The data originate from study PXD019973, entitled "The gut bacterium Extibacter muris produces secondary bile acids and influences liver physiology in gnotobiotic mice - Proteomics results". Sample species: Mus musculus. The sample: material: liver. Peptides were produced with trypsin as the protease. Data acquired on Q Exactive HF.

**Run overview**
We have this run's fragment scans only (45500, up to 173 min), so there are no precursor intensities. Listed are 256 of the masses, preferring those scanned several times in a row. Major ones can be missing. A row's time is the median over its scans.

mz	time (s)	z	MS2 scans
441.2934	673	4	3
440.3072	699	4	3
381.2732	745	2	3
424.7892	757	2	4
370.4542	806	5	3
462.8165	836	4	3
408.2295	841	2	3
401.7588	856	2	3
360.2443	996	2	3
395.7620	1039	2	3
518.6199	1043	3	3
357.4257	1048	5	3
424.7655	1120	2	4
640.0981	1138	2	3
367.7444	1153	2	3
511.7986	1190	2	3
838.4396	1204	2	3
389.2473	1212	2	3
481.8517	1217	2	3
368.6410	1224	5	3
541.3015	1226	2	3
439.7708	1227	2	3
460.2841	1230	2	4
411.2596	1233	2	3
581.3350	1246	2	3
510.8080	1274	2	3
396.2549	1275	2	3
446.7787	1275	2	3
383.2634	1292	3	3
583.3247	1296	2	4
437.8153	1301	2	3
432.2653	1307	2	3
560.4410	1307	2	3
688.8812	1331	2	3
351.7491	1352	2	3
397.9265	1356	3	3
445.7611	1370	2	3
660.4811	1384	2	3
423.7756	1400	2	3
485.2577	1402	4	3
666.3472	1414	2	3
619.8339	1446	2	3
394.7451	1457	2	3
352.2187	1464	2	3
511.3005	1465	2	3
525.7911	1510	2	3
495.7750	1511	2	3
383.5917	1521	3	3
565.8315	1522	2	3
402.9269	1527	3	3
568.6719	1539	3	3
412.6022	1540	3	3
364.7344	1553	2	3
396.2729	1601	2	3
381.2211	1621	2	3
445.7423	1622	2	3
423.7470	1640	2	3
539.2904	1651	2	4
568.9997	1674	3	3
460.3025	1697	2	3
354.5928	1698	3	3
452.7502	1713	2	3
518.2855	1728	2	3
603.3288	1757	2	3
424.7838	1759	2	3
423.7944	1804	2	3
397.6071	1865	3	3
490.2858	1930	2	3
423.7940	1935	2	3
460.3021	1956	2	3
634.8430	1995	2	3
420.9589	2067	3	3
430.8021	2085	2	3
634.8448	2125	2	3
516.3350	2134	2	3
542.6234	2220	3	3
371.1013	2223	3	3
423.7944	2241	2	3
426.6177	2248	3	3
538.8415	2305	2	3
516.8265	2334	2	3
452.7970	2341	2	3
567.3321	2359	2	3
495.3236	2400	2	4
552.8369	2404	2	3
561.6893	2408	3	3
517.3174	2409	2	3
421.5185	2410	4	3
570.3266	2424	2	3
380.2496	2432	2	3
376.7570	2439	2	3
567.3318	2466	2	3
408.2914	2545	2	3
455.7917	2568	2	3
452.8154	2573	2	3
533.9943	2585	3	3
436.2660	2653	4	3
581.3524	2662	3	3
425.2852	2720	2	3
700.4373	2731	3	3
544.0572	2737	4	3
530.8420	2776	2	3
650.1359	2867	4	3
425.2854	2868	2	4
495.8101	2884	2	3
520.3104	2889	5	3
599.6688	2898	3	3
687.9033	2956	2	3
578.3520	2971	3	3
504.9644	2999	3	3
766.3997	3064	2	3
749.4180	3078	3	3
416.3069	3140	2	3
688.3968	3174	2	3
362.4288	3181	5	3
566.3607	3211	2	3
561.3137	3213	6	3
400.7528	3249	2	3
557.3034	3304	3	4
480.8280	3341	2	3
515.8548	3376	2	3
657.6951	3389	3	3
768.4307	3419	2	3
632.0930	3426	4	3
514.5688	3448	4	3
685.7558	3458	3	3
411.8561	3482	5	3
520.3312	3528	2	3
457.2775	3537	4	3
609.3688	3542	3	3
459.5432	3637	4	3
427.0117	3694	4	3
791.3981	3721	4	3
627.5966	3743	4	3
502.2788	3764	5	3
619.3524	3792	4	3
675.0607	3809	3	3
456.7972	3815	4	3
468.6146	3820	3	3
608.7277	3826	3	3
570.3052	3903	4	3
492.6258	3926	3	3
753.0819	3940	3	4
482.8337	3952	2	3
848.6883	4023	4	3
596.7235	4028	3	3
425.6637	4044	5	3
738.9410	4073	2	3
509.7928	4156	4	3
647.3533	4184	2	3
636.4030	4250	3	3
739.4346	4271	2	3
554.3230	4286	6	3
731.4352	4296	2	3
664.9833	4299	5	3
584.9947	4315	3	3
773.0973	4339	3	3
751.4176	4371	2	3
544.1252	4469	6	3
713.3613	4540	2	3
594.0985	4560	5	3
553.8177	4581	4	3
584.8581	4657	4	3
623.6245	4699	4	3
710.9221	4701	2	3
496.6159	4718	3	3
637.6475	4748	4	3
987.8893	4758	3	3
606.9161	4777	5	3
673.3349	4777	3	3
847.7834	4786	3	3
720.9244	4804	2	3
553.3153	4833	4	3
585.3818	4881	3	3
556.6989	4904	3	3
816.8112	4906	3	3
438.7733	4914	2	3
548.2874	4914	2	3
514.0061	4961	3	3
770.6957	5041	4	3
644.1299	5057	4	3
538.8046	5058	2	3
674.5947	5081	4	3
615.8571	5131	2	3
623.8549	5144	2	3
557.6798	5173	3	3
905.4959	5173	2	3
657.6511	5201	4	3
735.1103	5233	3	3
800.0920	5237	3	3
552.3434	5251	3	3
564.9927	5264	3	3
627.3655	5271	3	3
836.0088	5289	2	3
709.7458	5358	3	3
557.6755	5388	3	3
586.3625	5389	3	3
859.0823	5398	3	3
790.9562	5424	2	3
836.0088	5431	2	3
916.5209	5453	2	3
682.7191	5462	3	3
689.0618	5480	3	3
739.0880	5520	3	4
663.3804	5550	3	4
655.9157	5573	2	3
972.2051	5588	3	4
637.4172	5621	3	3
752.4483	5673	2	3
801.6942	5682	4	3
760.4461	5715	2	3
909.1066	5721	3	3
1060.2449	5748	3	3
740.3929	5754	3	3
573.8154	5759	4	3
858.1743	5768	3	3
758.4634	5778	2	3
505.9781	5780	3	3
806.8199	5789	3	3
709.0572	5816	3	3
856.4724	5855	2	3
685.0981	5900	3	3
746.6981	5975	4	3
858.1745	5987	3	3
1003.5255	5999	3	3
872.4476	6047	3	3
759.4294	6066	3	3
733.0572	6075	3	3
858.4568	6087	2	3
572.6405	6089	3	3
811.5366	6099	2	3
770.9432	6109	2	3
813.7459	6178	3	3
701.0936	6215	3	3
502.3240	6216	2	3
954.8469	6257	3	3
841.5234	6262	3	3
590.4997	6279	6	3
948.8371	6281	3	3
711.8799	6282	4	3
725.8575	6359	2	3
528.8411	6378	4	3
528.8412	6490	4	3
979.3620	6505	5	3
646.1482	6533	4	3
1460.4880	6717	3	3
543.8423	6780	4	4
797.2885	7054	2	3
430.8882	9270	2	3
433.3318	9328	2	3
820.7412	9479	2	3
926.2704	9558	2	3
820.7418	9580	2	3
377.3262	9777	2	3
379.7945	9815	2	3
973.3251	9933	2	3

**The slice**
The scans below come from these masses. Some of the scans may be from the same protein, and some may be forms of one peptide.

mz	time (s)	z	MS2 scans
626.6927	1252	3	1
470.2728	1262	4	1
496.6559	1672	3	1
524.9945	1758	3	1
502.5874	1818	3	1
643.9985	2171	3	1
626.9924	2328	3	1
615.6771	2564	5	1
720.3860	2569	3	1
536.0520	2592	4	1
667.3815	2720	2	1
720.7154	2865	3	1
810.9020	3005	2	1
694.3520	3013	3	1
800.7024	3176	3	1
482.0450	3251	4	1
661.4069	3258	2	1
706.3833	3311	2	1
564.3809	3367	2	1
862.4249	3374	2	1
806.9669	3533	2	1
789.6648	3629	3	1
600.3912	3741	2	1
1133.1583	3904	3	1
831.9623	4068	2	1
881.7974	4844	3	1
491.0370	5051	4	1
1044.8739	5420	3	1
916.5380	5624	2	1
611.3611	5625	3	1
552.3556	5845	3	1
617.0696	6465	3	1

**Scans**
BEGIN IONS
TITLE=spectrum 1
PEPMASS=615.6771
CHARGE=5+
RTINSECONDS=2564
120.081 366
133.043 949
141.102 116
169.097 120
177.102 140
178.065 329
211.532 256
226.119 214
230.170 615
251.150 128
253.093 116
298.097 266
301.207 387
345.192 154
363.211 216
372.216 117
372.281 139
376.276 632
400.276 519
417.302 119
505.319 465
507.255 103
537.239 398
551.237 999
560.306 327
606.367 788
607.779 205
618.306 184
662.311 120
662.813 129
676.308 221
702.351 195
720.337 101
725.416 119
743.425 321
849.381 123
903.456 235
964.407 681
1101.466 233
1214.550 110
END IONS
Peptide: (+229.16)-AVC(+57.02)C(+57.02)EDHIHC(+57.02)C(+57.02)PAGFQC(+57.02)HTEK(+229.16) (prob. 99%)
Protein: Progranulin (Grn, P28798)
Matched peaks:
* 120.081 = F immonium
* 133.043 = C(cam) immonium
* 141.102 = internal-PA-CO
* 169.097 = internal-PA
* 226.119 = internal-PAG
* 230.170 = intact tag
* 251.150 = internal-HI
* 253.093 = internal-DH
* 298.097 = internal-HC(+57.02)
* 301.207 = b(1)
* 363.211 = y(4)-H2O 2+
* 372.216 = y(4) 2+
* 372.281 = a(2)
* 376.276 = y(1)
* 400.276 = b(2)
* 505.319 = y(2)
* 507.255 = y(6)-H2O 2+
* 551.237 = b(7) 2+
* 560.306 = b(3)
* 606.367 = y(3)
* 607.779 = b(8) 2+
* 618.306 = y(8) 2+
* 676.308 = b(9) 2+
* 702.351 = y(10) 2+
* 720.337 = b(4)
* 725.416 = y(4)-H2O
* 743.425 = y(4)
* 849.381 = b(5)
* 903.456 = y(5)
* 964.407 = b(6)
* 1101.466 = b(7)
* 1214.550 = b(8)

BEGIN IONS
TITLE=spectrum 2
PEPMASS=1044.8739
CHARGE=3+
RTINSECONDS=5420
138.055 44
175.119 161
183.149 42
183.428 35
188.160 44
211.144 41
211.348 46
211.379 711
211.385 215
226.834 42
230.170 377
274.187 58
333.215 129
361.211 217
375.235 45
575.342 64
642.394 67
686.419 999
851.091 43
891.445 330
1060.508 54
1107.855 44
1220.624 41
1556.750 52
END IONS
Peptide: (+229.16)-MLTGSGDPK(+229.16)EEEEEELVDPLTTVR (prob. 90%)
Protein: Cytochrome b-c1 complex subunit 6, mitochondrial (Uqcrh, P99028)
Matched peaks:
* 175.119 = y(1)
* 183.149 = internal-PL-CO
* 211.144 = internal-PL
* 230.170 = intact tag
* 274.187 = y(2)
* 333.215 = a(1)
* 361.211 = b(1)
* 375.235 = y(3)
* 575.342 = b(3)
* 686.419 = y(6)
* 891.445 = b(7)
* 1060.508 = b(15) 2+

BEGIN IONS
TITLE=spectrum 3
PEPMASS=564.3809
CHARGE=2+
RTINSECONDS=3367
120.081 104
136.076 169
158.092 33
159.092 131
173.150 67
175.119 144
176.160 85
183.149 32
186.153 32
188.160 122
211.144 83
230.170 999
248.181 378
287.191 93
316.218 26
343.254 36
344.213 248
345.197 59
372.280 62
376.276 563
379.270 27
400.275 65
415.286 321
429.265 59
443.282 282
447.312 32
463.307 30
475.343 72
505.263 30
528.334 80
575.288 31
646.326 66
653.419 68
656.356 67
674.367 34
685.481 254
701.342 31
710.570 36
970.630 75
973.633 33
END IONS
Peptide: (+229.16)-GGVPLVK(+229.16) (prob. 98%)
Protein: Eukaryotic translation initiation factor 3 subunit C (Eif3c, Q8R1B4)
Matched peaks:
* 230.170 = intact tag
* 287.191 = b(1)
* 316.218 = a(2)
* 344.213 = b(2)
* 376.276 = y(1)
* 415.286 = a(3)
* 443.282 = b(3)
* 475.343 = y(2)
* 653.419 = b(5)
* 685.481 = y(4)

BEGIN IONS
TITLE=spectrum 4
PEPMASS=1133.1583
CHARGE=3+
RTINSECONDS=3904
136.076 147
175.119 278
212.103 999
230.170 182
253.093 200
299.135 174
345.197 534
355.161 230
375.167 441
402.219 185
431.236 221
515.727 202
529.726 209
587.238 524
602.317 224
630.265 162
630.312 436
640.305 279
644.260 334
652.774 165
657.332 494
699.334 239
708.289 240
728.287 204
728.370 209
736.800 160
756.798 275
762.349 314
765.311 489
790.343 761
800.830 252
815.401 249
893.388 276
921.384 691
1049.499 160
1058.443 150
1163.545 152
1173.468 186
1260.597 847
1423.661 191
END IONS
Peptide: (+229.16)-DGPMC(+57.02)MHDNQGGAPNYYPNSFSAPEQQR (prob. 99%)
Protein: Catalase (Cat, P24270)
Matched peaks:
* 136.076 = Y immonium
* 175.119 = y(1)
* 212.103 = internal-PN
* 230.170 = intact tag
* 253.093 = internal-HD
* 299.135 = internal-PNS
* 345.197 = b(1)
* 355.161 = internal-PEQ
* 375.167 = internal-PNY
* 402.219 = b(2)
* 431.236 = y(3)
* 529.726 = b(7) 2+
* 587.238 = b(8) 2+
* 602.317 = a(4)
* 630.312 = b(4)
* 640.305 = y(5)-NH3
* 644.260 = b(9) 2+
* 657.332 = y(5)
* 708.289 = b(10) 2+
* 728.287 = b(11)-NH3 2+
* 728.370 = y(6)
* 736.800 = b(11) 2+
* 756.798 = b(12)-NH3 2+
* 762.349 = a(5)
* 765.311 = b(12) 2+
* 790.343 = b(5)
* 800.830 = b(13) 2+
* 815.401 = y(7)
* 893.388 = a(6)
* 921.384 = b(6)
* 1049.499 = y(9)
* 1058.443 = b(7)
* 1163.545 = y(10)
* 1173.468 = b(8)
* 1260.597 = y(11)
* 1423.661 = y(12)

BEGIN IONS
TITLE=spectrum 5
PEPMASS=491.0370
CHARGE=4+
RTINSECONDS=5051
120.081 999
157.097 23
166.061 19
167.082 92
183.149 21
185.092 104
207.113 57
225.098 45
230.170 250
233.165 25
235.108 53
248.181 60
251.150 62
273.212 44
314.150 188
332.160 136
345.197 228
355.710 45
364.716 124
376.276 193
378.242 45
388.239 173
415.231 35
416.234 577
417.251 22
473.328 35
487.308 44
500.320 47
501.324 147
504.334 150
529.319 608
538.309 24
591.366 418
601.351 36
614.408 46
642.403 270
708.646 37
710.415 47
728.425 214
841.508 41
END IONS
Peptide: (+229.16)-DAILFPSFIHSQK(+229.16) (prob. 50%); else (+229.16)-DALLFPSFIHSQK(+229.16) (prob. 50%)
The sequence fits with Ile and with Leu.
Protein: Catalase (Cat, P24270)
Matched peaks under the best match:
* 120.081 = F immonium
* 157.097 = internal-PS-CO
* 167.082 = internal-PS-H2O
* 185.092 = internal-PS
* 207.113 = internal-SF-CO
* 225.098 = internal-HS
* 230.170 = intact tag
* 235.108 = internal-SF
* 251.150 = internal-IH
* 314.150 = internal-FPS-H2O
* 332.160 = internal-FPS
* 345.197 = b(1)
* 355.710 = y(4)-H2O 2+
* 364.716 = y(4) 2+
* 376.276 = y(1)
* 388.239 = a(2)
* 416.234 = b(2)
* 487.308 = y(2)-NH3
* 501.324 = a(3)
* 504.334 = y(2)
* 529.319 = b(3)
* 538.309 = y(7) 2+
* 591.366 = y(3)
* 614.408 = a(4)
* 642.403 = b(4)
* 710.415 = y(4)-H2O
* 728.425 = y(4)
* 841.508 = y(5)

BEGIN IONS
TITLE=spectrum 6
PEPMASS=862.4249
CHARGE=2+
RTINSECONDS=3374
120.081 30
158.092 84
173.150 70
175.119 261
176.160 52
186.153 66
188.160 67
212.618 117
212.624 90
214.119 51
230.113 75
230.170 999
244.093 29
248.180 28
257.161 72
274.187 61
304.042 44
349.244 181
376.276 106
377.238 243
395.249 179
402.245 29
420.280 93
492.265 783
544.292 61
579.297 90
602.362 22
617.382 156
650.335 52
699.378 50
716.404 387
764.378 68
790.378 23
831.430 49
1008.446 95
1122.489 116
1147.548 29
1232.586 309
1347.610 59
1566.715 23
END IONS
Peptide: (+229.16)-FN(+0.98)SANEDNVTQVR (prob. 99%)
Protein: Catalase (Cat, P24270)
Matched peaks:
* 120.081 = F immonium
* 158.092 = y(1)-NH3
* 175.119 = y(1)
* 214.119 = internal-NV
* 230.113 = internal-TQ
* 230.170 = intact tag
* 244.093 = internal-NE
* 257.161 = y(2)-NH3
* 274.187 = y(2)
* 349.244 = a(1)
* 377.238 = b(1)
* 402.245 = y(3)
* 492.265 = b(2)
* 579.297 = b(3)
* 602.362 = y(5)
* 650.335 = b(4)
* 699.378 = y(6)-NH3
* 716.404 = y(6)
* 764.378 = b(5)
* 831.430 = y(7)
* 1008.446 = b(7)
* 1122.489 = b(8)
* 1232.586 = y(11)
* 1347.610 = y(12)

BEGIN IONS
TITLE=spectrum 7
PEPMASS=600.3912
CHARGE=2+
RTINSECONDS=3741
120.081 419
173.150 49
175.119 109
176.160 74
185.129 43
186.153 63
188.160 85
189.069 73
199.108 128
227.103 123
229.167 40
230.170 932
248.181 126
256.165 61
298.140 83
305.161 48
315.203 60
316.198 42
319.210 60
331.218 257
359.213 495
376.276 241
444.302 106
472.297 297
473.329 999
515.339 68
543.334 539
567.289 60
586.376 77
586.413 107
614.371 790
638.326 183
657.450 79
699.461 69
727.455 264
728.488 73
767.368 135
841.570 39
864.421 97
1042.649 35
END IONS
Peptide: (+229.16)-ELAALPK(+229.16) (prob. 99%)
Protein: Leucine-rich repeat-containing protein 59 (Lrrc59, Q922Q8)
Matched peaks:
* 185.129 = internal-LA
* 230.170 = intact tag
* 256.165 = internal-LAA
* 331.218 = a(1)
* 359.213 = b(1)
* 376.276 = y(1)
* 444.302 = a(2)
* 472.297 = b(2)
* 473.329 = y(2)
* 515.339 = a(3)
* 543.334 = b(3)
* 586.376 = a(4)
* 586.413 = y(3)
* 614.371 = b(4)
* 657.450 = y(4)
* 699.461 = a(5)
* 727.455 = b(5)
* 728.488 = y(5)
* 841.570 = y(6)

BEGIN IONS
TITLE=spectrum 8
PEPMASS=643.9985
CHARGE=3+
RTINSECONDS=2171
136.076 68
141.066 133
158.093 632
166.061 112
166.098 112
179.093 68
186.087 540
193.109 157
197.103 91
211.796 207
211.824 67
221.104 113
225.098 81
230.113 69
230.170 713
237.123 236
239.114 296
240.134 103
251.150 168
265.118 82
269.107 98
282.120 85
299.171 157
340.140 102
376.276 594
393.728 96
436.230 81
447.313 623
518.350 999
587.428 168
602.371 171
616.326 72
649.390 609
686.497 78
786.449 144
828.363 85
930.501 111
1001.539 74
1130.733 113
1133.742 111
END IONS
Peptide: NAIHTYTQAGSHMAAK(+229.16) (prob. 99%)
Protein: Catalase (Cat, P24270)
Matched peaks:
* 136.076 = Y immonium
* 158.093 = a(2)
* 186.087 = b(2)
* 197.103 = internal-SH-CO
* 221.104 = internal-HT-H2O
* 225.098 = internal-SH
* 230.113 = internal-TQ
* 230.170 = intact tag
* 237.123 = internal-TY-CO
* 239.114 = internal-HT
* 251.150 = internal-IH
* 265.118 = internal-TY
* 269.107 = internal-HM
* 282.120 = internal-GSH
* 299.171 = b(3)
* 376.276 = y(1)
* 393.728 = y(5) 2+
* 436.230 = b(4)
* 447.313 = y(2)
* 518.350 = y(3)
* 649.390 = y(4)
* 786.449 = y(5)
* 930.501 = y(7)
* 1001.539 = y(8)

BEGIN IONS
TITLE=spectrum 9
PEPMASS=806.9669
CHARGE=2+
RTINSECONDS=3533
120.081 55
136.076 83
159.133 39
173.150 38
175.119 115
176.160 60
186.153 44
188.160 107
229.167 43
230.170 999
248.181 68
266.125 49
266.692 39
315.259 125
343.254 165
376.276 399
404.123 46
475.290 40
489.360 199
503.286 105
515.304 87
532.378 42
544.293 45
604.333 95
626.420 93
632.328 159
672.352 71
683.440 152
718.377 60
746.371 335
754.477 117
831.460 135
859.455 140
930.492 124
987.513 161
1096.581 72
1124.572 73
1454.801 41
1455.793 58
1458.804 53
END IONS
Peptide: (+229.16)-LC(+57.02)ENIAGHLK(+229.16) (prob. 99%)
Protein: Catalase (Cat, P24270)
Matched peaks:
* 230.170 = intact tag
* 266.125 = internal-AGH
* 315.259 = a(1)
* 343.254 = b(1)
* 376.276 = y(1)
* 404.123 = internal-C(+57.02)EN
* 475.290 = a(2)
* 489.360 = y(2)
* 503.286 = b(2)
* 604.333 = a(3)
* 626.420 = y(3)
* 632.328 = b(3)
* 683.440 = y(4)
* 718.377 = a(4)
* 746.371 = b(4)
* 754.477 = y(5)
* 831.460 = a(5)
* 859.455 = b(5)
* 930.492 = b(6)
* 987.513 = b(7)
* 1096.581 = a(8)
* 1124.572 = b(8)

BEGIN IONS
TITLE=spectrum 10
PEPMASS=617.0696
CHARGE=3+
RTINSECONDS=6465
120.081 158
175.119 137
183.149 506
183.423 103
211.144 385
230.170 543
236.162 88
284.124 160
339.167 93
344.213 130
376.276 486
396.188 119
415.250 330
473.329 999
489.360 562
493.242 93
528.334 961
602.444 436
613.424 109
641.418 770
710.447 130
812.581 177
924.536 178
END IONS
Peptide: (+229.16)-NALLPEGIPLLLK(+229.16) (prob. 99%)
Protein: Microsomal triglyceride transfer protein large subunit (Mttp, O08601)
Matched peaks:
* 183.149 = internal-LP-CO
* 211.144 = internal-LP
* 230.170 = intact tag
* 284.124 = internal-PEG
* 344.213 = b(1)
* 376.276 = y(1)
* 415.250 = b(2)
* 489.360 = y(2)
* 528.334 = b(3)
* 602.444 = y(3)
* 613.424 = a(4)
* 641.418 = b(4)
* 812.581 = y(5)
* 924.536 = b(7)

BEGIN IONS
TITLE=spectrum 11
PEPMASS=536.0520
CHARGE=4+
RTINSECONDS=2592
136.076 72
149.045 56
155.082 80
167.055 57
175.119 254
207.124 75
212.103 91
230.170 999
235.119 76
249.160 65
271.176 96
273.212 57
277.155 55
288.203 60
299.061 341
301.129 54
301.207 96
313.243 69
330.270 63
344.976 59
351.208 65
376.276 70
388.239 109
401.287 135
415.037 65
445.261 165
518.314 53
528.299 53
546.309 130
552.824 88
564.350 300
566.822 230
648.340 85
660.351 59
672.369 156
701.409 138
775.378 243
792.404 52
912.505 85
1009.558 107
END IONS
Peptide: (+229.16)-ASGTNDK(+229.16)PGGPHYILR (prob. 99%)
Protein: Delta-1-pyrroline-5-carboxylate dehydrogenase, mitochondrial (Aldh4a1, Q8CHT0)
Matched peaks:
* 136.076 = Y immonium
* 155.082 = internal-PG
* 175.119 = y(1)
* 207.124 = internal-PH-CO
* 212.103 = internal-PGG
* 230.170 = intact tag
* 235.119 = internal-PH
* 249.160 = internal-YI-CO
* 271.176 = y(2)-NH3
* 273.212 = a(1)
* 277.155 = internal-YI
* 288.203 = y(2)
* 301.129 = internal-HY
* 301.207 = b(1)
* 351.208 = y(5) 2+
* 388.239 = b(2)
* 401.287 = y(3)
* 445.261 = b(3)
* 518.314 = a(4)
* 528.299 = b(4)-H2O
* 546.309 = b(4)
* 564.350 = y(4)
* 566.822 = b(7) 2+
* 660.351 = b(5)
* 672.369 = b(10) 2+
* 701.409 = y(5)
* 775.378 = b(6)
* 912.505 = y(8)
* 1009.558 = y(9)

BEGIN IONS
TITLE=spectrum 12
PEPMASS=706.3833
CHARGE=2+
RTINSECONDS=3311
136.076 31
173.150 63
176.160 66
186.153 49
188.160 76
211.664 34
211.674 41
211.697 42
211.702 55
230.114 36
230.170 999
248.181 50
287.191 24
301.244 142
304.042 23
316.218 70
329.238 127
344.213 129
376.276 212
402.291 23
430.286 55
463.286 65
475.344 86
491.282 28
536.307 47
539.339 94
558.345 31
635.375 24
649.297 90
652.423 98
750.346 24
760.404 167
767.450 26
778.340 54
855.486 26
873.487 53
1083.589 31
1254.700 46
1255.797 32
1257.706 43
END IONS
Peptide: (+229.16)-NPSYMDVK(+229.16) (prob. 90%)
Protein: Microsomal triglyceride transfer protein large subunit (Mttp, O08601)
Matched peaks:
* 136.076 = Y immonium
* 230.170 = intact tag
* 316.218 = a(1)
* 344.213 = b(1)
* 376.276 = y(1)
* 475.344 = y(2)
Further peaks fit a co-eluting peptide: (+229.16)-VTQSDLYK(+229.16), 2+, precursor 706.41. Ions: b(2) 430.286, y(2) 539.339, b(3) 558.345, y(3) 652.423, b(5) 760.404, y(4) 767.450, b(6) 873.487, y(7) 1083.589

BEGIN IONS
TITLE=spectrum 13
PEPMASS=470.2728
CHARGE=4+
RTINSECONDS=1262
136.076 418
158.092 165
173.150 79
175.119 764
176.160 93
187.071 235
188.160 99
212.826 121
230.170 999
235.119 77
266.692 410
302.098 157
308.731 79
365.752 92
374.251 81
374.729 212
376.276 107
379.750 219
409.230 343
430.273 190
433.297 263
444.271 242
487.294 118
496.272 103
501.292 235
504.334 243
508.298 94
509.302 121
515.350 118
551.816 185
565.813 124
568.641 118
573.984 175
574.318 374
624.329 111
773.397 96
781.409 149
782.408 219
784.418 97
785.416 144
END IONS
Peptide: (+229.16)-GK(+229.16)NENESEK(+229.16)R (prob. 99%)
Protein: Eukaryotic translation initiation factor 1A, X-chromosomal (Eif1ax, Q8BMJ3) (or a close relative)
Matched peaks:
* 158.092 = y(1)-NH3
* 175.119 = y(1)
* 230.170 = intact tag
* 266.692 = y(2) 2+
* 374.729 = y(4) 2+
* 379.750 = b(3) 2+
* 444.271 = b(4) 2+
* 496.272 = y(6) 2+
* 501.292 = b(5) 2+
* 515.350 = y(2)-NH3
* 565.813 = b(6) 2+

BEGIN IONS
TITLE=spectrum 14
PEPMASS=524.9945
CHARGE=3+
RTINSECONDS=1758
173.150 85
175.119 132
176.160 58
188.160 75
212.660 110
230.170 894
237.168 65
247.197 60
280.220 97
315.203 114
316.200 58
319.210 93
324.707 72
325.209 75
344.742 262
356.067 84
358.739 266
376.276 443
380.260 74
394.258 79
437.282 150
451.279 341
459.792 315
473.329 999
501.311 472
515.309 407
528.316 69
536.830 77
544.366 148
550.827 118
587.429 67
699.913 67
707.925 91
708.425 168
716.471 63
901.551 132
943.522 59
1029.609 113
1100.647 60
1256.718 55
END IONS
Peptide: (+229.16)-K(+229.16)EANQAPK(+229.16) (prob. 99%)
Protein: Leucine-rich repeat-containing protein 59 (Lrrc59, Q922Q8)
Matched peaks:
* 230.170 = intact tag
* 237.168 = y(2) 2+
* 358.739 = b(2) 2+
* 376.276 = y(1)
* 394.258 = b(3) 2+
* 451.279 = b(4) 2+
* 473.329 = y(2)
* 515.309 = b(5) 2+
* 544.366 = y(3)
* 550.827 = b(6) 2+
* 587.429 = b(1)
* 716.471 = b(2)
* 901.551 = b(4)
* 1029.609 = b(5)
* 1100.647 = b(6)

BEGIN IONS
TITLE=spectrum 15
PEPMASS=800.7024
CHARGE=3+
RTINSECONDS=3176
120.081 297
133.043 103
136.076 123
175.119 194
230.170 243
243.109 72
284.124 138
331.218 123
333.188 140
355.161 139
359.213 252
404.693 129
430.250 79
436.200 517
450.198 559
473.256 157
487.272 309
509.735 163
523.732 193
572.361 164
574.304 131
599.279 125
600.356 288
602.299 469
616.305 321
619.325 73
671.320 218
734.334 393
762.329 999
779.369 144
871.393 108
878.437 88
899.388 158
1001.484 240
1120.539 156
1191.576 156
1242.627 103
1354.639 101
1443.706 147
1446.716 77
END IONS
Peptide: (+229.16)-ENEC(+57.02)HFYAGGQVYPGEASR (prob. 99%)
Protein: Peroxiredoxin-4 (Prdx4, O08807)
Matched peaks:
* 120.081 = F immonium
* 133.043 = C(cam) immonium
* 136.076 = Y immonium
* 175.119 = y(1)
* 230.170 = intact tag
* 243.109 = internal-GGQ
* 284.124 = internal-PGE
* 331.218 = a(1)
* 333.188 = y(3)
* 355.161 = internal-PGEA
* 359.213 = b(1)
* 450.198 = b(5) 2+
* 473.256 = b(2)
* 523.732 = b(6) 2+
* 574.304 = a(3)
* 599.279 = y(6)-NH3
* 602.299 = b(3)
* 616.305 = y(6)
* 734.334 = a(4)
* 762.329 = b(4)
* 779.369 = y(7)
* 871.393 = a(5)
* 878.437 = y(8)
* 899.388 = b(5)
* 1120.539 = y(11)
* 1191.576 = y(12)
* 1354.639 = y(13)

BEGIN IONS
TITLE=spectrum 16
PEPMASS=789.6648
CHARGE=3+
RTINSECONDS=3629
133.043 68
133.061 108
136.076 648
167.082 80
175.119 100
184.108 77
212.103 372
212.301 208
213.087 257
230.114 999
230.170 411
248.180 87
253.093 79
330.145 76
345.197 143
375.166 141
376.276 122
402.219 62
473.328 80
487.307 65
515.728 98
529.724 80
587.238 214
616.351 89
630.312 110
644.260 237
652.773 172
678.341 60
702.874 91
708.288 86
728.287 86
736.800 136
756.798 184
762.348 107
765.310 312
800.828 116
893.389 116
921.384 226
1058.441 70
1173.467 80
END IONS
Relative to scan 4, this peptide measures about 1030.48 Da lighter. Shared peaks include that scan's b(7) 2+, b(8), b(8) 2+, b(9) 2+, b(10) 2+, b(11) 2+, b(12) 2+ and b(13) 2+. Moved by the same mass: scan 4's y(10) to 133.061 (y(1) here), y(11) to 230.114 (y(2) here).
Peptide: (+229.16)-DGPMC(+57.02)MHDNQGGAPNYYPN (prob. 99%)
Protein: Catalase (Cat, P24270)
Matched peaks:
* 133.043 = C(cam) immonium
* 133.061 = y(1)
* 136.076 = Y immonium
* 212.103 = y(2)-H2O
* 213.087 = y(2)-NH3
* 230.114 = y(2)
* 230.170 = intact tag
* 253.093 = internal-HD
* 345.197 = b(1)
* 375.166 = y(3)-H2O
* 402.219 = b(2)
* 529.724 = b(7) 2+
* 587.238 = b(8) 2+
* 630.312 = b(4)
* 644.260 = b(9) 2+
* 708.288 = b(10) 2+
* 728.287 = b(11)-NH3 2+
* 736.800 = b(11) 2+
* 756.798 = b(12)-NH3 2+
* 765.310 = b(12) 2+
* 800.828 = b(13) 2+
* 893.389 = a(6)
* 921.384 = b(6)
* 1058.441 = b(7)
* 1173.467 = b(8)

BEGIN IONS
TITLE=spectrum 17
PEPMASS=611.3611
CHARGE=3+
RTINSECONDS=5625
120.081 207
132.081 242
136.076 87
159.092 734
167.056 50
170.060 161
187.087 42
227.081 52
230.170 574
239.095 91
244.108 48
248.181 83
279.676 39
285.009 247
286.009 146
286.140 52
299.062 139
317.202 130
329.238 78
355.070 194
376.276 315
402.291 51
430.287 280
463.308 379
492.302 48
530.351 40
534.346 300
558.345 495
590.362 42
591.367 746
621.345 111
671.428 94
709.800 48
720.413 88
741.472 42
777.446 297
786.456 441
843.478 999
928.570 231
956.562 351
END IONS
Peptide: (+229.16)-SIQLDGLVWGASK(+229.16) (prob. 99%)
Protein: Elongation factor 1-delta (Eef1d, P57776)
Matched peaks:
* 159.092 = W immonium
* 230.170 = intact tag
* 244.108 = internal-WG
* 286.140 = internal-LDG
* 317.202 = b(1)
* 376.276 = y(1)
* 402.291 = a(2)
* 430.287 = b(2)
* 463.308 = y(2)
* 530.351 = a(3)
* 534.346 = y(3)
* 558.345 = b(3)
* 591.367 = y(4)
* 671.428 = b(4)
* 777.446 = y(5)
* 786.456 = b(5)
* 843.478 = b(6)
* 928.570 = a(7)
* 956.562 = b(7)

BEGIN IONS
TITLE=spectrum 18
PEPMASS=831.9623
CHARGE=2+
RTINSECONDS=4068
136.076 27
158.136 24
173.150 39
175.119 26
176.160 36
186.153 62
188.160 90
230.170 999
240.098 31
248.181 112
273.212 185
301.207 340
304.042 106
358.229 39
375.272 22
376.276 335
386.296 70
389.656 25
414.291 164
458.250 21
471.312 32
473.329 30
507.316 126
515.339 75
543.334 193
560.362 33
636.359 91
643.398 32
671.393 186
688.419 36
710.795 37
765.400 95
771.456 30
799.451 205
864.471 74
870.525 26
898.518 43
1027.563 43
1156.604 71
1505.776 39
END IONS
Peptide: (+229.16)-ALEQQVEEMK(+229.16) (prob. 99%)
Protein: Myosin-9 (Myh9, Q8VDD5)
Matched peaks:
* 230.170 = intact tag
* 273.212 = a(1)
* 301.207 = b(1)
* 376.276 = y(1)
* 386.296 = a(2)
* 414.291 = b(2)
* 507.316 = y(2)
* 515.339 = a(3)
* 543.334 = b(3)
* 636.359 = y(3)
* 643.398 = a(4)
* 671.393 = b(4)
* 765.400 = y(4)
* 771.456 = a(5)
* 799.451 = b(5)
* 864.471 = y(5)
* 870.525 = a(6)
* 898.518 = b(6)
* 1027.563 = b(7)
* 1156.604 = b(8)

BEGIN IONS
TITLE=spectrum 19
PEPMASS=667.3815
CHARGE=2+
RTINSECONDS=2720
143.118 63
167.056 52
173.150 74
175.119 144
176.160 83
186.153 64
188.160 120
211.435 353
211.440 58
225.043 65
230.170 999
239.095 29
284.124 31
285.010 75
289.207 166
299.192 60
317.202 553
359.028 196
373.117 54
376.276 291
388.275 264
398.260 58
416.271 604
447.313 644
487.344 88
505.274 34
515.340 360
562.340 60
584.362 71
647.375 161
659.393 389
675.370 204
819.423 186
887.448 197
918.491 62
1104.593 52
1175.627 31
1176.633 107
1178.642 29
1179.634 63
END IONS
Peptide: (+229.16)-SVVC(+57.02)PDAK(+229.16) (prob. 99%)
Protein: Progranulin (Grn, P28798)
Matched peaks:
* 230.170 = intact tag
* 284.124 = internal-PDA
* 289.207 = a(1)
* 317.202 = b(1)
* 373.117 = internal-C(+57.02)PD
* 376.276 = y(1)
* 388.275 = a(2)
* 398.260 = b(2)-H2O
* 416.271 = b(2)
* 447.313 = y(2)
* 487.344 = a(3)
* 515.340 = b(3)
* 562.340 = y(3)
* 647.375 = a(4)
* 659.393 = y(4)
* 675.370 = b(4)
* 819.423 = y(5)
* 887.448 = b(6)
* 918.491 = y(6)

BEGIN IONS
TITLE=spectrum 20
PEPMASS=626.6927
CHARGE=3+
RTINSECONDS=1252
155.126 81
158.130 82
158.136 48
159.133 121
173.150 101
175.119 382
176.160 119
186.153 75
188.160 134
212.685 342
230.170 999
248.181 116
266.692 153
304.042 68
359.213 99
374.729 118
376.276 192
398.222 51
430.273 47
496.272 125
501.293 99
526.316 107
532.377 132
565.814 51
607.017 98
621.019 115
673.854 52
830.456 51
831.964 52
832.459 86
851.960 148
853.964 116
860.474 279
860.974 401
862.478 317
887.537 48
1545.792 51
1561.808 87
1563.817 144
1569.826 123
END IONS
The same neutral mass as scan 13, in a different charge state and at about the same time. Recurring here: scan 13's b(5) 2+, b(6) 2+, y(1), y(2) 2+, y(4) 2+ and y(6) 2+.
Peptide: (+229.16)-GK(+229.16)NENESEK(+229.16)R (prob. 99%)
Protein: Eukaryotic translation initiation factor 1A, X-chromosomal (Eif1ax, Q8BMJ3) (or a close relative)
Matched peaks:
* 175.119 = y(1)
* 230.170 = intact tag
* 266.692 = y(2) 2+
* 374.729 = y(4) 2+
* 496.272 = y(6) 2+
* 501.293 = b(5) 2+
* 532.377 = y(2)
* 565.814 = b(6) 2+
* 621.019 = p-NH3 3+
* 673.854 = b(8) 2+
* 860.474 = y(5)-NH3
* 887.537 = b(4)

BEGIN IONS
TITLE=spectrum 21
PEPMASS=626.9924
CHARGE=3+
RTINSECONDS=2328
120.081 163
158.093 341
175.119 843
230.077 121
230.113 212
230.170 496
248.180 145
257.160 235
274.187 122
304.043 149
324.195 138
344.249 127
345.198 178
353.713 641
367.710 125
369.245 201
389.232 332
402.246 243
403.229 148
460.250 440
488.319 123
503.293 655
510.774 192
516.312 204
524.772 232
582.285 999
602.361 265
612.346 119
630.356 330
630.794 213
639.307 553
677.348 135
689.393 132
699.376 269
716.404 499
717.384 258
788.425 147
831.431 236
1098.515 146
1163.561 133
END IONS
Compared with scan 6, the neutral mass is about 155.12 Da heavier. The peaks in common include that scan's y(1), y(2), y(3), y(5), y(6) and y(7). Shifted by that mass: scan 6's b(7) to 1163.561 (b(8) here).
Peptide: (+229.16)-RFNSANEDNVTQVR (prob. 99%)
Protein: Catalase (Cat, P24270)
Matched peaks:
* 120.081 = F immonium
* 158.093 = y(1)-NH3
* 175.119 = y(1)
* 230.077 = internal-DN
* 230.113 = internal-TQ
* 230.170 = intact tag
* 257.160 = y(2)-NH3
* 274.187 = y(2)
* 324.195 = b(3) 2+
* 367.710 = b(4) 2+
* 402.246 = y(3)
* 403.229 = b(5) 2+
* 460.250 = b(6) 2+
* 503.293 = y(4)
* 516.312 = b(2)-NH3
* 524.772 = b(7) 2+
* 582.285 = b(8) 2+
* 602.361 = y(5)
* 630.356 = b(3)-NH3
* 630.794 = b(9)-NH3 2+
* 639.307 = b(9) 2+
* 699.376 = y(6)-NH3
* 716.404 = y(6)
* 717.384 = b(4)-NH3
* 788.425 = b(5)-NH3
* 831.431 = y(7)
* 1163.561 = b(8)

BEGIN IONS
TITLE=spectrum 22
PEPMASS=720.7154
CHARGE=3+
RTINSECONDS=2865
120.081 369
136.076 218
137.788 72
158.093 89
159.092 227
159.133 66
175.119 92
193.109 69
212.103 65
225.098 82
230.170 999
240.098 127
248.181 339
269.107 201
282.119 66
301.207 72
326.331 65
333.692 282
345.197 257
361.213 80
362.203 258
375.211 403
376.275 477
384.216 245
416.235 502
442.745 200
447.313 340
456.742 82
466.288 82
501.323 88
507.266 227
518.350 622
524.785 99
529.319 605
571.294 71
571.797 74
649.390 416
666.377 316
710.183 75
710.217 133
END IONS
Compared with scan 8, this peptide measures about 230.15 Da heavier. Recurring here: that scan's y(1), y(2), y(3) and y(4). Moved by the same mass: that scan's b(2) to 416.235, b(3) to 529.319, b(4) to 666.377.
Peptide: (+229.16)-N(+0.98)AIHTYTQAGSHMAAK(+229.16) (prob. 99%)
Protein: Catalase (Cat, P24270)
Matched peaks:
* 136.076 = Y immonium
* 225.098 = internal-SH
* 230.170 = intact tag
* 269.107 = internal-HM
* 282.119 = internal-GSH
* 333.692 = b(4) 2+
* 345.197 = b(1)
* 375.211 = b(5)-H2O 2+
* 376.275 = y(1)
* 384.216 = b(5) 2+
* 416.235 = b(2)
* 447.313 = y(2)
* 456.742 = b(6)-H2O 2+
* 501.323 = a(3)
* 507.266 = b(7)-H2O 2+
* 518.350 = y(3)
* 529.319 = b(3)
* 571.294 = b(8)-H2O 2+
* 571.797 = b(8)-H2O 2+ 13C
* 649.390 = y(4)
* 666.377 = b(4)

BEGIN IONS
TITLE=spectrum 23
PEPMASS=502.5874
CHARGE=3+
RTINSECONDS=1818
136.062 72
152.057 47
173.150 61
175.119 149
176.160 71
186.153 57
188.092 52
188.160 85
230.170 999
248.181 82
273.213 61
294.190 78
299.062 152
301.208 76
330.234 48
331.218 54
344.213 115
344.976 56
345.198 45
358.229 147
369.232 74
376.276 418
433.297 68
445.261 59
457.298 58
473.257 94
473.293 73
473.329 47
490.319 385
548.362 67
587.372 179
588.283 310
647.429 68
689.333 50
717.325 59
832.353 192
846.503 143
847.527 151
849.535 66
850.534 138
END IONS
Peptide: (+229.16)-NEDEDSPNK(+229.16) (prob. 99%)
Protein: Large ribosomal subunit protein eL31 (Rpl31, P62900)
Matched peaks:
* 230.170 = intact tag
* 294.190 = y(3) 2+
* 344.213 = b(1)
* 376.276 = y(1)
* 445.261 = a(2)
* 473.257 = b(2)
* 473.293 = y(2)-NH3
* 490.319 = y(2)
* 587.372 = y(3)
* 588.283 = b(3)
* 689.333 = a(4)
* 717.325 = b(4)
* 832.353 = b(5)

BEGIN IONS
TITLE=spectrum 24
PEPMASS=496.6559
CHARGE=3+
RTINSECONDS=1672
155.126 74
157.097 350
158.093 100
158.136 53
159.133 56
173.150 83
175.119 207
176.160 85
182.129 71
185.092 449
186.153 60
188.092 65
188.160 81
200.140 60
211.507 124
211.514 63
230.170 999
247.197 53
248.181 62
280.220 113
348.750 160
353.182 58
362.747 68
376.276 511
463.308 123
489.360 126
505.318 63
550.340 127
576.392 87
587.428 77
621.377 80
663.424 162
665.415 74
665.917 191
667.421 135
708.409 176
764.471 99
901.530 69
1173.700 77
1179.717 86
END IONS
Peptide: (+229.16)-K(+229.16)HTSSLK(+229.16) (prob. 99%)
Protein: Delta-1-pyrroline-5-carboxylate dehydrogenase, mitochondrial (Aldh4a1, Q8CHT0)
Matched peaks:
* 230.170 = intact tag
* 362.747 = b(2) 2+
* 376.276 = y(1)
* 489.360 = y(2)
* 576.392 = y(3)
* 587.428 = b(1)
* 663.424 = y(4)
* 764.471 = y(5)
* 901.530 = y(6)

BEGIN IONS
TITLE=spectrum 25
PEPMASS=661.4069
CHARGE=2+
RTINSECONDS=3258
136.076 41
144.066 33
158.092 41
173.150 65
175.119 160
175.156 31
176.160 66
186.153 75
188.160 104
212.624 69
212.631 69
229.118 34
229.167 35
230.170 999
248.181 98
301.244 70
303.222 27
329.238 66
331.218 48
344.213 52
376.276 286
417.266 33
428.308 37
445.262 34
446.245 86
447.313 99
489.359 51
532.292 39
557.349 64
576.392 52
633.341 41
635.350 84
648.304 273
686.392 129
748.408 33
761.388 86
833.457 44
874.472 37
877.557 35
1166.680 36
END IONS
Peptide: (+229.16)-NTSTLSLK(+229.16) (prob. 99%)
Protein: TLC domain-containing protein 2 (Tlcd2, Q8VC26)
Matched peaks:
* 230.170 = intact tag
* 344.213 = b(1)
* 376.276 = y(1)
* 417.266 = a(2)
* 445.262 = b(2)
* 489.359 = y(2)
* 532.292 = b(3)
* 576.392 = y(3)
* 633.341 = b(4)
* 833.457 = b(6)
* 877.557 = y(6)

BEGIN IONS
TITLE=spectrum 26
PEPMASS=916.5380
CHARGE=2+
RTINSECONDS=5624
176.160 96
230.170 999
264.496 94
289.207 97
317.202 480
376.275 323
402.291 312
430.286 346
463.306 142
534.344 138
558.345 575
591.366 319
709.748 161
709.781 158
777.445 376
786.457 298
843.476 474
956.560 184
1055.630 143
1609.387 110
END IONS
The same neutral mass as scan 17, in a different charge state and at about the same time. Recurring here: scan 17's b(5), b(6), b(7), y(1), y(2), y(3), y(4) and y(5).
Peptide: (+229.16)-SIQLDGLVWGASK(+229.16) (prob. 99%)
Protein: Elongation factor 1-delta (Eef1d, P57776)
Matched peaks:
* 230.170 = intact tag
* 289.207 = a(1)
* 317.202 = b(1)
* 376.275 = y(1)
* 402.291 = a(2)
* 430.286 = b(2)
* 463.306 = y(2)
* 534.344 = y(3)
* 558.345 = b(3)
* 591.366 = y(4)
* 777.445 = y(5)
* 786.457 = b(5)
* 843.476 = b(6)
* 956.560 = b(7)
* 1055.630 = b(8)

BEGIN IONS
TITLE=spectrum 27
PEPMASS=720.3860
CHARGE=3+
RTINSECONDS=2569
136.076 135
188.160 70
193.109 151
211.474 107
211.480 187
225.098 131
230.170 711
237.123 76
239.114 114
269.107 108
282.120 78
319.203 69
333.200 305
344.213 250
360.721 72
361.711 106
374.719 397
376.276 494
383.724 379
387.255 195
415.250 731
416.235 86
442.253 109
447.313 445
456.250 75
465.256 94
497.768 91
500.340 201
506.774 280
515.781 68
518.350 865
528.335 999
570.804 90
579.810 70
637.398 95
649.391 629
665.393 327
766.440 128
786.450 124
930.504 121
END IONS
Compared with scan 8, this peptide measures about 229.16 Da heavier. The peaks in common include scan 8's y(1), y(2), y(3), y(4), y(5) and y(7). Shifted by that mass: that scan's b(2) to 415.250, b(3) to 528.335, b(4) to 665.393.
Peptide: (+229.16)-NAIHTYTQAGSHMAAK(+229.16) (prob. 99%)
Protein: Catalase (Cat, P24270)
Matched peaks:
* 136.076 = Y immonium
* 225.098 = internal-SH
* 230.170 = intact tag
* 239.114 = internal-HT
* 269.107 = internal-HM
* 282.120 = internal-GSH
* 333.200 = b(4) 2+
* 344.213 = b(1)
* 374.719 = b(5)-H2O 2+
* 376.276 = y(1)
* 383.724 = b(5) 2+
* 387.255 = a(2)
* 415.250 = b(2)
* 447.313 = y(2)
* 456.250 = b(6)-H2O 2+
* 465.256 = b(6) 2+
* 500.340 = a(3)
* 506.774 = b(7)-H2O 2+
* 515.781 = b(7) 2+
* 518.350 = y(3)
* 528.335 = b(3)
* 570.804 = b(8)-H2O 2+
* 579.810 = b(8) 2+
* 637.398 = a(4)
* 649.391 = y(4)
* 665.393 = b(4)
* 766.440 = b(5)
* 786.450 = y(5)
* 930.504 = y(7)

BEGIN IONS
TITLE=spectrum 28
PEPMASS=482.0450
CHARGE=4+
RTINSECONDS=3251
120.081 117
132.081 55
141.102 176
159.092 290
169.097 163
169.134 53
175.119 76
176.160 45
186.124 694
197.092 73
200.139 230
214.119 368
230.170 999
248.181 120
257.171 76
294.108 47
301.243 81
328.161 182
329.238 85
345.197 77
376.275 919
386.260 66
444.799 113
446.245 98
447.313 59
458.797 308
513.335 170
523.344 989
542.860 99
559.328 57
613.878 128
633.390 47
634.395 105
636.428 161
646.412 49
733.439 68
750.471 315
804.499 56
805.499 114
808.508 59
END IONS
Peptide: (+229.16)-DTIK(+229.16)PVNWHK(+229.16) (prob. 99%)
Protein: Cell cycle control protein 50A (Tmem30a, Q8VEK0)
Matched peaks:
* 159.092 = W immonium
* 230.170 = intact tag
* 257.171 = y(2) 2+
* 345.197 = b(1)
* 376.275 = y(1)
* 446.245 = b(2)
* 458.797 = b(4) 2+
* 513.335 = y(2)
* 559.328 = b(3)
* 613.878 = b(7) 2+

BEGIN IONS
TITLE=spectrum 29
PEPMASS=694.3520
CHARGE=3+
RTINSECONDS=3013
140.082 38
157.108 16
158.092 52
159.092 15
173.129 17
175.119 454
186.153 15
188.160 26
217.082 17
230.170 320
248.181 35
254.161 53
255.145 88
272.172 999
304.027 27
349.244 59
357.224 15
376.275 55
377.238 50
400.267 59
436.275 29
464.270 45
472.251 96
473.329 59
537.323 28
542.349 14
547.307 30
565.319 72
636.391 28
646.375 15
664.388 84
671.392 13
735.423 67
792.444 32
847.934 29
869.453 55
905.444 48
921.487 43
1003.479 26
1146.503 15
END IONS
Peptide: (+229.16)-FSTVAGESGSADTVRDPR (prob. 99%)
Protein: a variant or close relative of Catalase (Cat, P24270)
Matched peaks:
* 157.108 = y(1)-H2O
* 158.092 = y(1)-NH3
* 175.119 = y(1)
* 217.082 = internal-ES
* 230.170 = intact tag
* 254.161 = y(2)-H2O
* 255.145 = y(2)-NH3
* 272.172 = y(2)
* 349.244 = a(1)
* 357.224 = internal-TVR
* 377.238 = b(1)
* 436.275 = a(2)
* 464.270 = b(2)
* 472.251 = internal-DTVR
* 537.323 = a(3)
* 547.307 = b(3)-H2O
* 565.319 = b(3)
* 636.391 = a(4)
* 646.375 = b(4)-H2O
* 664.388 = b(4)
* 735.423 = b(5)
* 792.444 = b(6)
* 847.934 = b(15) 2+
* 905.444 = b(16) 2+
* 921.487 = b(7)

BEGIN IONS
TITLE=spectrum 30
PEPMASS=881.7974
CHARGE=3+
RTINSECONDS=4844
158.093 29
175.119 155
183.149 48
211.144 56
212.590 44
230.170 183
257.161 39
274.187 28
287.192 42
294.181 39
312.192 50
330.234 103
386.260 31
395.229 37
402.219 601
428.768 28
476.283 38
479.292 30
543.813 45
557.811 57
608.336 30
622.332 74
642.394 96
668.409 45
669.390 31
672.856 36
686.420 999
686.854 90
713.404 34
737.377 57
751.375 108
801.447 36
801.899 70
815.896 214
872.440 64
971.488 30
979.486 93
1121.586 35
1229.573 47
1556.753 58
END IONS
Compared with scan 2, the neutral mass is about 489.23 Da lighter. Recurring here: scan 2's y(1), y(2) and y(6). Shifted by that mass, divided by the ion's charge: that scan's b(7) to 402.219 (b(2) here), b(15) 2+ to 815.896 (b(10) 2+ here).
Peptide: (+229.16)-GDPK(+229.16)EEEEEELVDPLTTVR (prob. 99%)
Protein: Cytochrome b-c1 complex subunit 6, mitochondrial (Uqcrh, P99028)
Matched peaks:
* 158.093 = y(1)-NH3
* 175.119 = y(1)
* 183.149 = internal-PL-CO
* 211.144 = internal-PL
* 230.170 = intact tag
* 257.161 = y(2)-NH3
* 274.187 = y(2)
* 287.192 = b(1)
* 294.181 = internal-PLT-H2O
* 312.192 = internal-PLT
* 402.219 = b(2)
* 428.768 = b(4) 2+
* 476.283 = y(4)
* 557.811 = b(6) 2+
* 622.332 = b(7) 2+
* 668.409 = y(6)-H2O
* 669.390 = y(6)-NH3
* 686.420 = y(6)
* 686.854 = b(8) 2+
* 713.404 = internal-PK(+229.16)EE
* 751.375 = b(9) 2+
* 801.447 = y(7)
* 815.896 = b(10) 2+
* 872.440 = b(11) 2+
* 971.488 = internal-PK(+229.16)EEEE
* 979.486 = b(13) 2+
* 1121.586 = y(17) 2+

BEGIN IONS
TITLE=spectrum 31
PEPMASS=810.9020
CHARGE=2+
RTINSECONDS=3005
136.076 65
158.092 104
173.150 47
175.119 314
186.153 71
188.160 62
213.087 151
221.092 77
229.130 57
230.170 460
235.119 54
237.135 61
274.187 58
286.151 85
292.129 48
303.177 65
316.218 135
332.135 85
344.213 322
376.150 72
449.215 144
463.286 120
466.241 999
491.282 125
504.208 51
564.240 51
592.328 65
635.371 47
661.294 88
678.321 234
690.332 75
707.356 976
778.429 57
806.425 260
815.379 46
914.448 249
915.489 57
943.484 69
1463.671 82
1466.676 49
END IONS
Peptide: (+229.16)-NFTDVHPDYGAR (prob. 99%)
Protein: Catalase (Cat, P24270)
Matched peaks:
* 136.076 = Y immonium
* 158.092 = y(1)-NH3
* 175.119 = y(1)
* 213.087 = internal-PD
* 221.092 = internal-YG
* 229.130 = y(2)-NH3
* 230.170 = intact tag
* 235.119 = internal-HP
* 237.135 = internal-VH
* 286.151 = y(3)-NH3
* 292.129 = internal-YGA
* 303.177 = y(3)
* 316.218 = a(1)
* 344.213 = b(1)
* 376.150 = internal-PDY
* 449.215 = y(4)-NH3
* 463.286 = a(2)
* 466.241 = y(4)
* 491.282 = b(2)
* 504.208 = internal-PDYGA
* 564.240 = y(5)-NH3
* 592.328 = b(3)
* 661.294 = y(6)-NH3
* 678.321 = y(6)
* 690.332 = b(4)-NH3
* 707.356 = b(4)
* 778.429 = a(5)
* 806.425 = b(5)
* 815.379 = y(7)
* 914.448 = y(8)
* 915.489 = a(6)
* 943.484 = b(6)

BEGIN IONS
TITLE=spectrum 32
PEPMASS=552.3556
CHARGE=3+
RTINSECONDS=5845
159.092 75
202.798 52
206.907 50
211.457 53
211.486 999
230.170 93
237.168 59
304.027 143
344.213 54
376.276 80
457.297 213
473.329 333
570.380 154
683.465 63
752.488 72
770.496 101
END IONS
Peptide: (+229.16)-NILLSIGELPK(+229.16) (prob. 99%)
Protein: Microsomal triglyceride transfer protein large subunit (Mttp, O08601)
Matched peaks:
* 230.170 = intact tag
* 237.168 = y(2) 2+
* 344.213 = b(1)
* 376.276 = y(1)
* 457.297 = b(2)
* 473.329 = y(2)
* 570.380 = b(3)
* 683.465 = b(4)
* 752.488 = b(5)-H2O
* 770.496 = b(5)

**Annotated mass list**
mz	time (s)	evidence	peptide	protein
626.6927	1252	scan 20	(+229.16)-GK(+229.16)NENESEK(+229.16)R	Eif1ax (or a close relative)
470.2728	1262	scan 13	(+229.16)-GK(+229.16)NENESEK(+229.16)R	Eif1ax (or a close relative)
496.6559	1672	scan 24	(+229.16)-K(+229.16)HTSSLK(+229.16)	Aldh4a1
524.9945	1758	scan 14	(+229.16)-K(+229.16)EANQAPK(+229.16)	Lrrc59
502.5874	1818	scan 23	(+229.16)-NEDEDSPNK(+229.16)	Rpl31
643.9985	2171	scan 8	NAIHTYTQAGSHMAAK(+229.16)	Cat
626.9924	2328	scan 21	(+229.16)-RFNSANEDNVTQVR	Cat
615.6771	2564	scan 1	(+229.16)-AVC(+57.02)C(+57.02)EDHIHC(+57.02)C(+57.02)PAGFQC(+57.02)HTEK(+229.16)	Grn
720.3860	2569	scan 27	(+229.16)-NAIHTYTQAGSHMAAK(+229.16)	Cat
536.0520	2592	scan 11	(+229.16)-ASGTNDK(+229.16)PGGPHYILR	Aldh4a1
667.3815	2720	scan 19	(+229.16)-SVVC(+57.02)PDAK(+229.16)	Grn
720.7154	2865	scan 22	(+229.16)-N(+0.98)AIHTYTQAGSHMAAK(+229.16)	Cat
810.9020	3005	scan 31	(+229.16)-NFTDVHPDYGAR	Cat
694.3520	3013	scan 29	(+229.16)-FSTVAGESGSADTVRDPR	a variant or close relative of Cat
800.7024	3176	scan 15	(+229.16)-ENEC(+57.02)HFYAGGQVYPGEASR	Prdx4
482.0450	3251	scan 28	(+229.16)-DTIK(+229.16)PVNWHK(+229.16)	Tmem30a
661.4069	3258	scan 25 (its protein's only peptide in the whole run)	(+229.16)-NTSTLSLK(+229.16)	Tlcd2 (rests on one peptide)
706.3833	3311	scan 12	(+229.16)-NPSYMDVK(+229.16)	Mttp
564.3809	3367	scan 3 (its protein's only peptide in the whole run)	(+229.16)-GGVPLVK(+229.16)	Eif3c (rests on one peptide)
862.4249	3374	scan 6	(+229.16)-FN(+0.98)SANEDNVTQVR	Cat
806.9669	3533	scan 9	(+229.16)-LC(+57.02)ENIAGHLK(+229.16)	Cat
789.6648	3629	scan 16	(+229.16)-DGPMC(+57.02)MHDNQGGAPNYYPN	Cat
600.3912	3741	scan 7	(+229.16)-ELAALPK(+229.16)	Lrrc59
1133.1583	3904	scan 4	(+229.16)-DGPMC(+57.02)MHDNQGGAPNYYPNSFSAPEQQR	Cat
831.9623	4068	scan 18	(+229.16)-ALEQQVEEMK(+229.16)	Myh9
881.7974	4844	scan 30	(+229.16)-GDPK(+229.16)EEEEEELVDPLTTVR	Uqcrh
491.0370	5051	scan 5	(+229.16)-DAILFPSFIHSQK(+229.16) (I or L uncertain)	Cat
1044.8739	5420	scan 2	(+229.16)-MLTGSGDPK(+229.16)EEEEEELVDPLTTVR	Uqcrh
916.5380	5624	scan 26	(+229.16)-SIQLDGLVWGASK(+229.16)	Eef1d
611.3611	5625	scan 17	(+229.16)-SIQLDGLVWGASK(+229.16)	Eef1d
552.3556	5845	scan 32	(+229.16)-NILLSIGELPK(+229.16)	Mttp
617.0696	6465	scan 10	(+229.16)-NALLPEGIPLLLK(+229.16)	Mttp

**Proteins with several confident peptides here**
- Scans 1 and 19: 2 peptides of Progranulin (Grn, P28798). These scans cover residues 204-211 and 310-330 of its 589 residues.
- Scans 2 and 30: 2 peptides of Cytochrome b-c1 complex subunit 6, mitochondrial (Uqcrh, P99028). These scans cover residues 9-32 of its 89 residues.
- Scans 4, 5, 6, 8, 9, 16, 21, 22, 27, 29 and 31: 9 peptides of Catalase (Cat, P24270) or of its close relatives.
- Scans 7 and 14: 2 peptides of Leucine-rich repeat-containing protein 59 (Lrrc59, Q922Q8). These scans cover residues 34-40 and 219-226 of its 307 residues.
- Scans 10, 12 and 32: 3 peptides of Microsomal triglyceride transfer protein large subunit (Mttp, O08601). These scans cover residues 479-491 and 550-568 of its 894 residues.
- Scans 11 and 24: 2 peptides of Delta-1-pyrroline-5-carboxylate dehydrogenase, mitochondrial (Aldh4a1, Q8CHT0). These scans cover residues 24-30 and 524-539 of its 562 residues.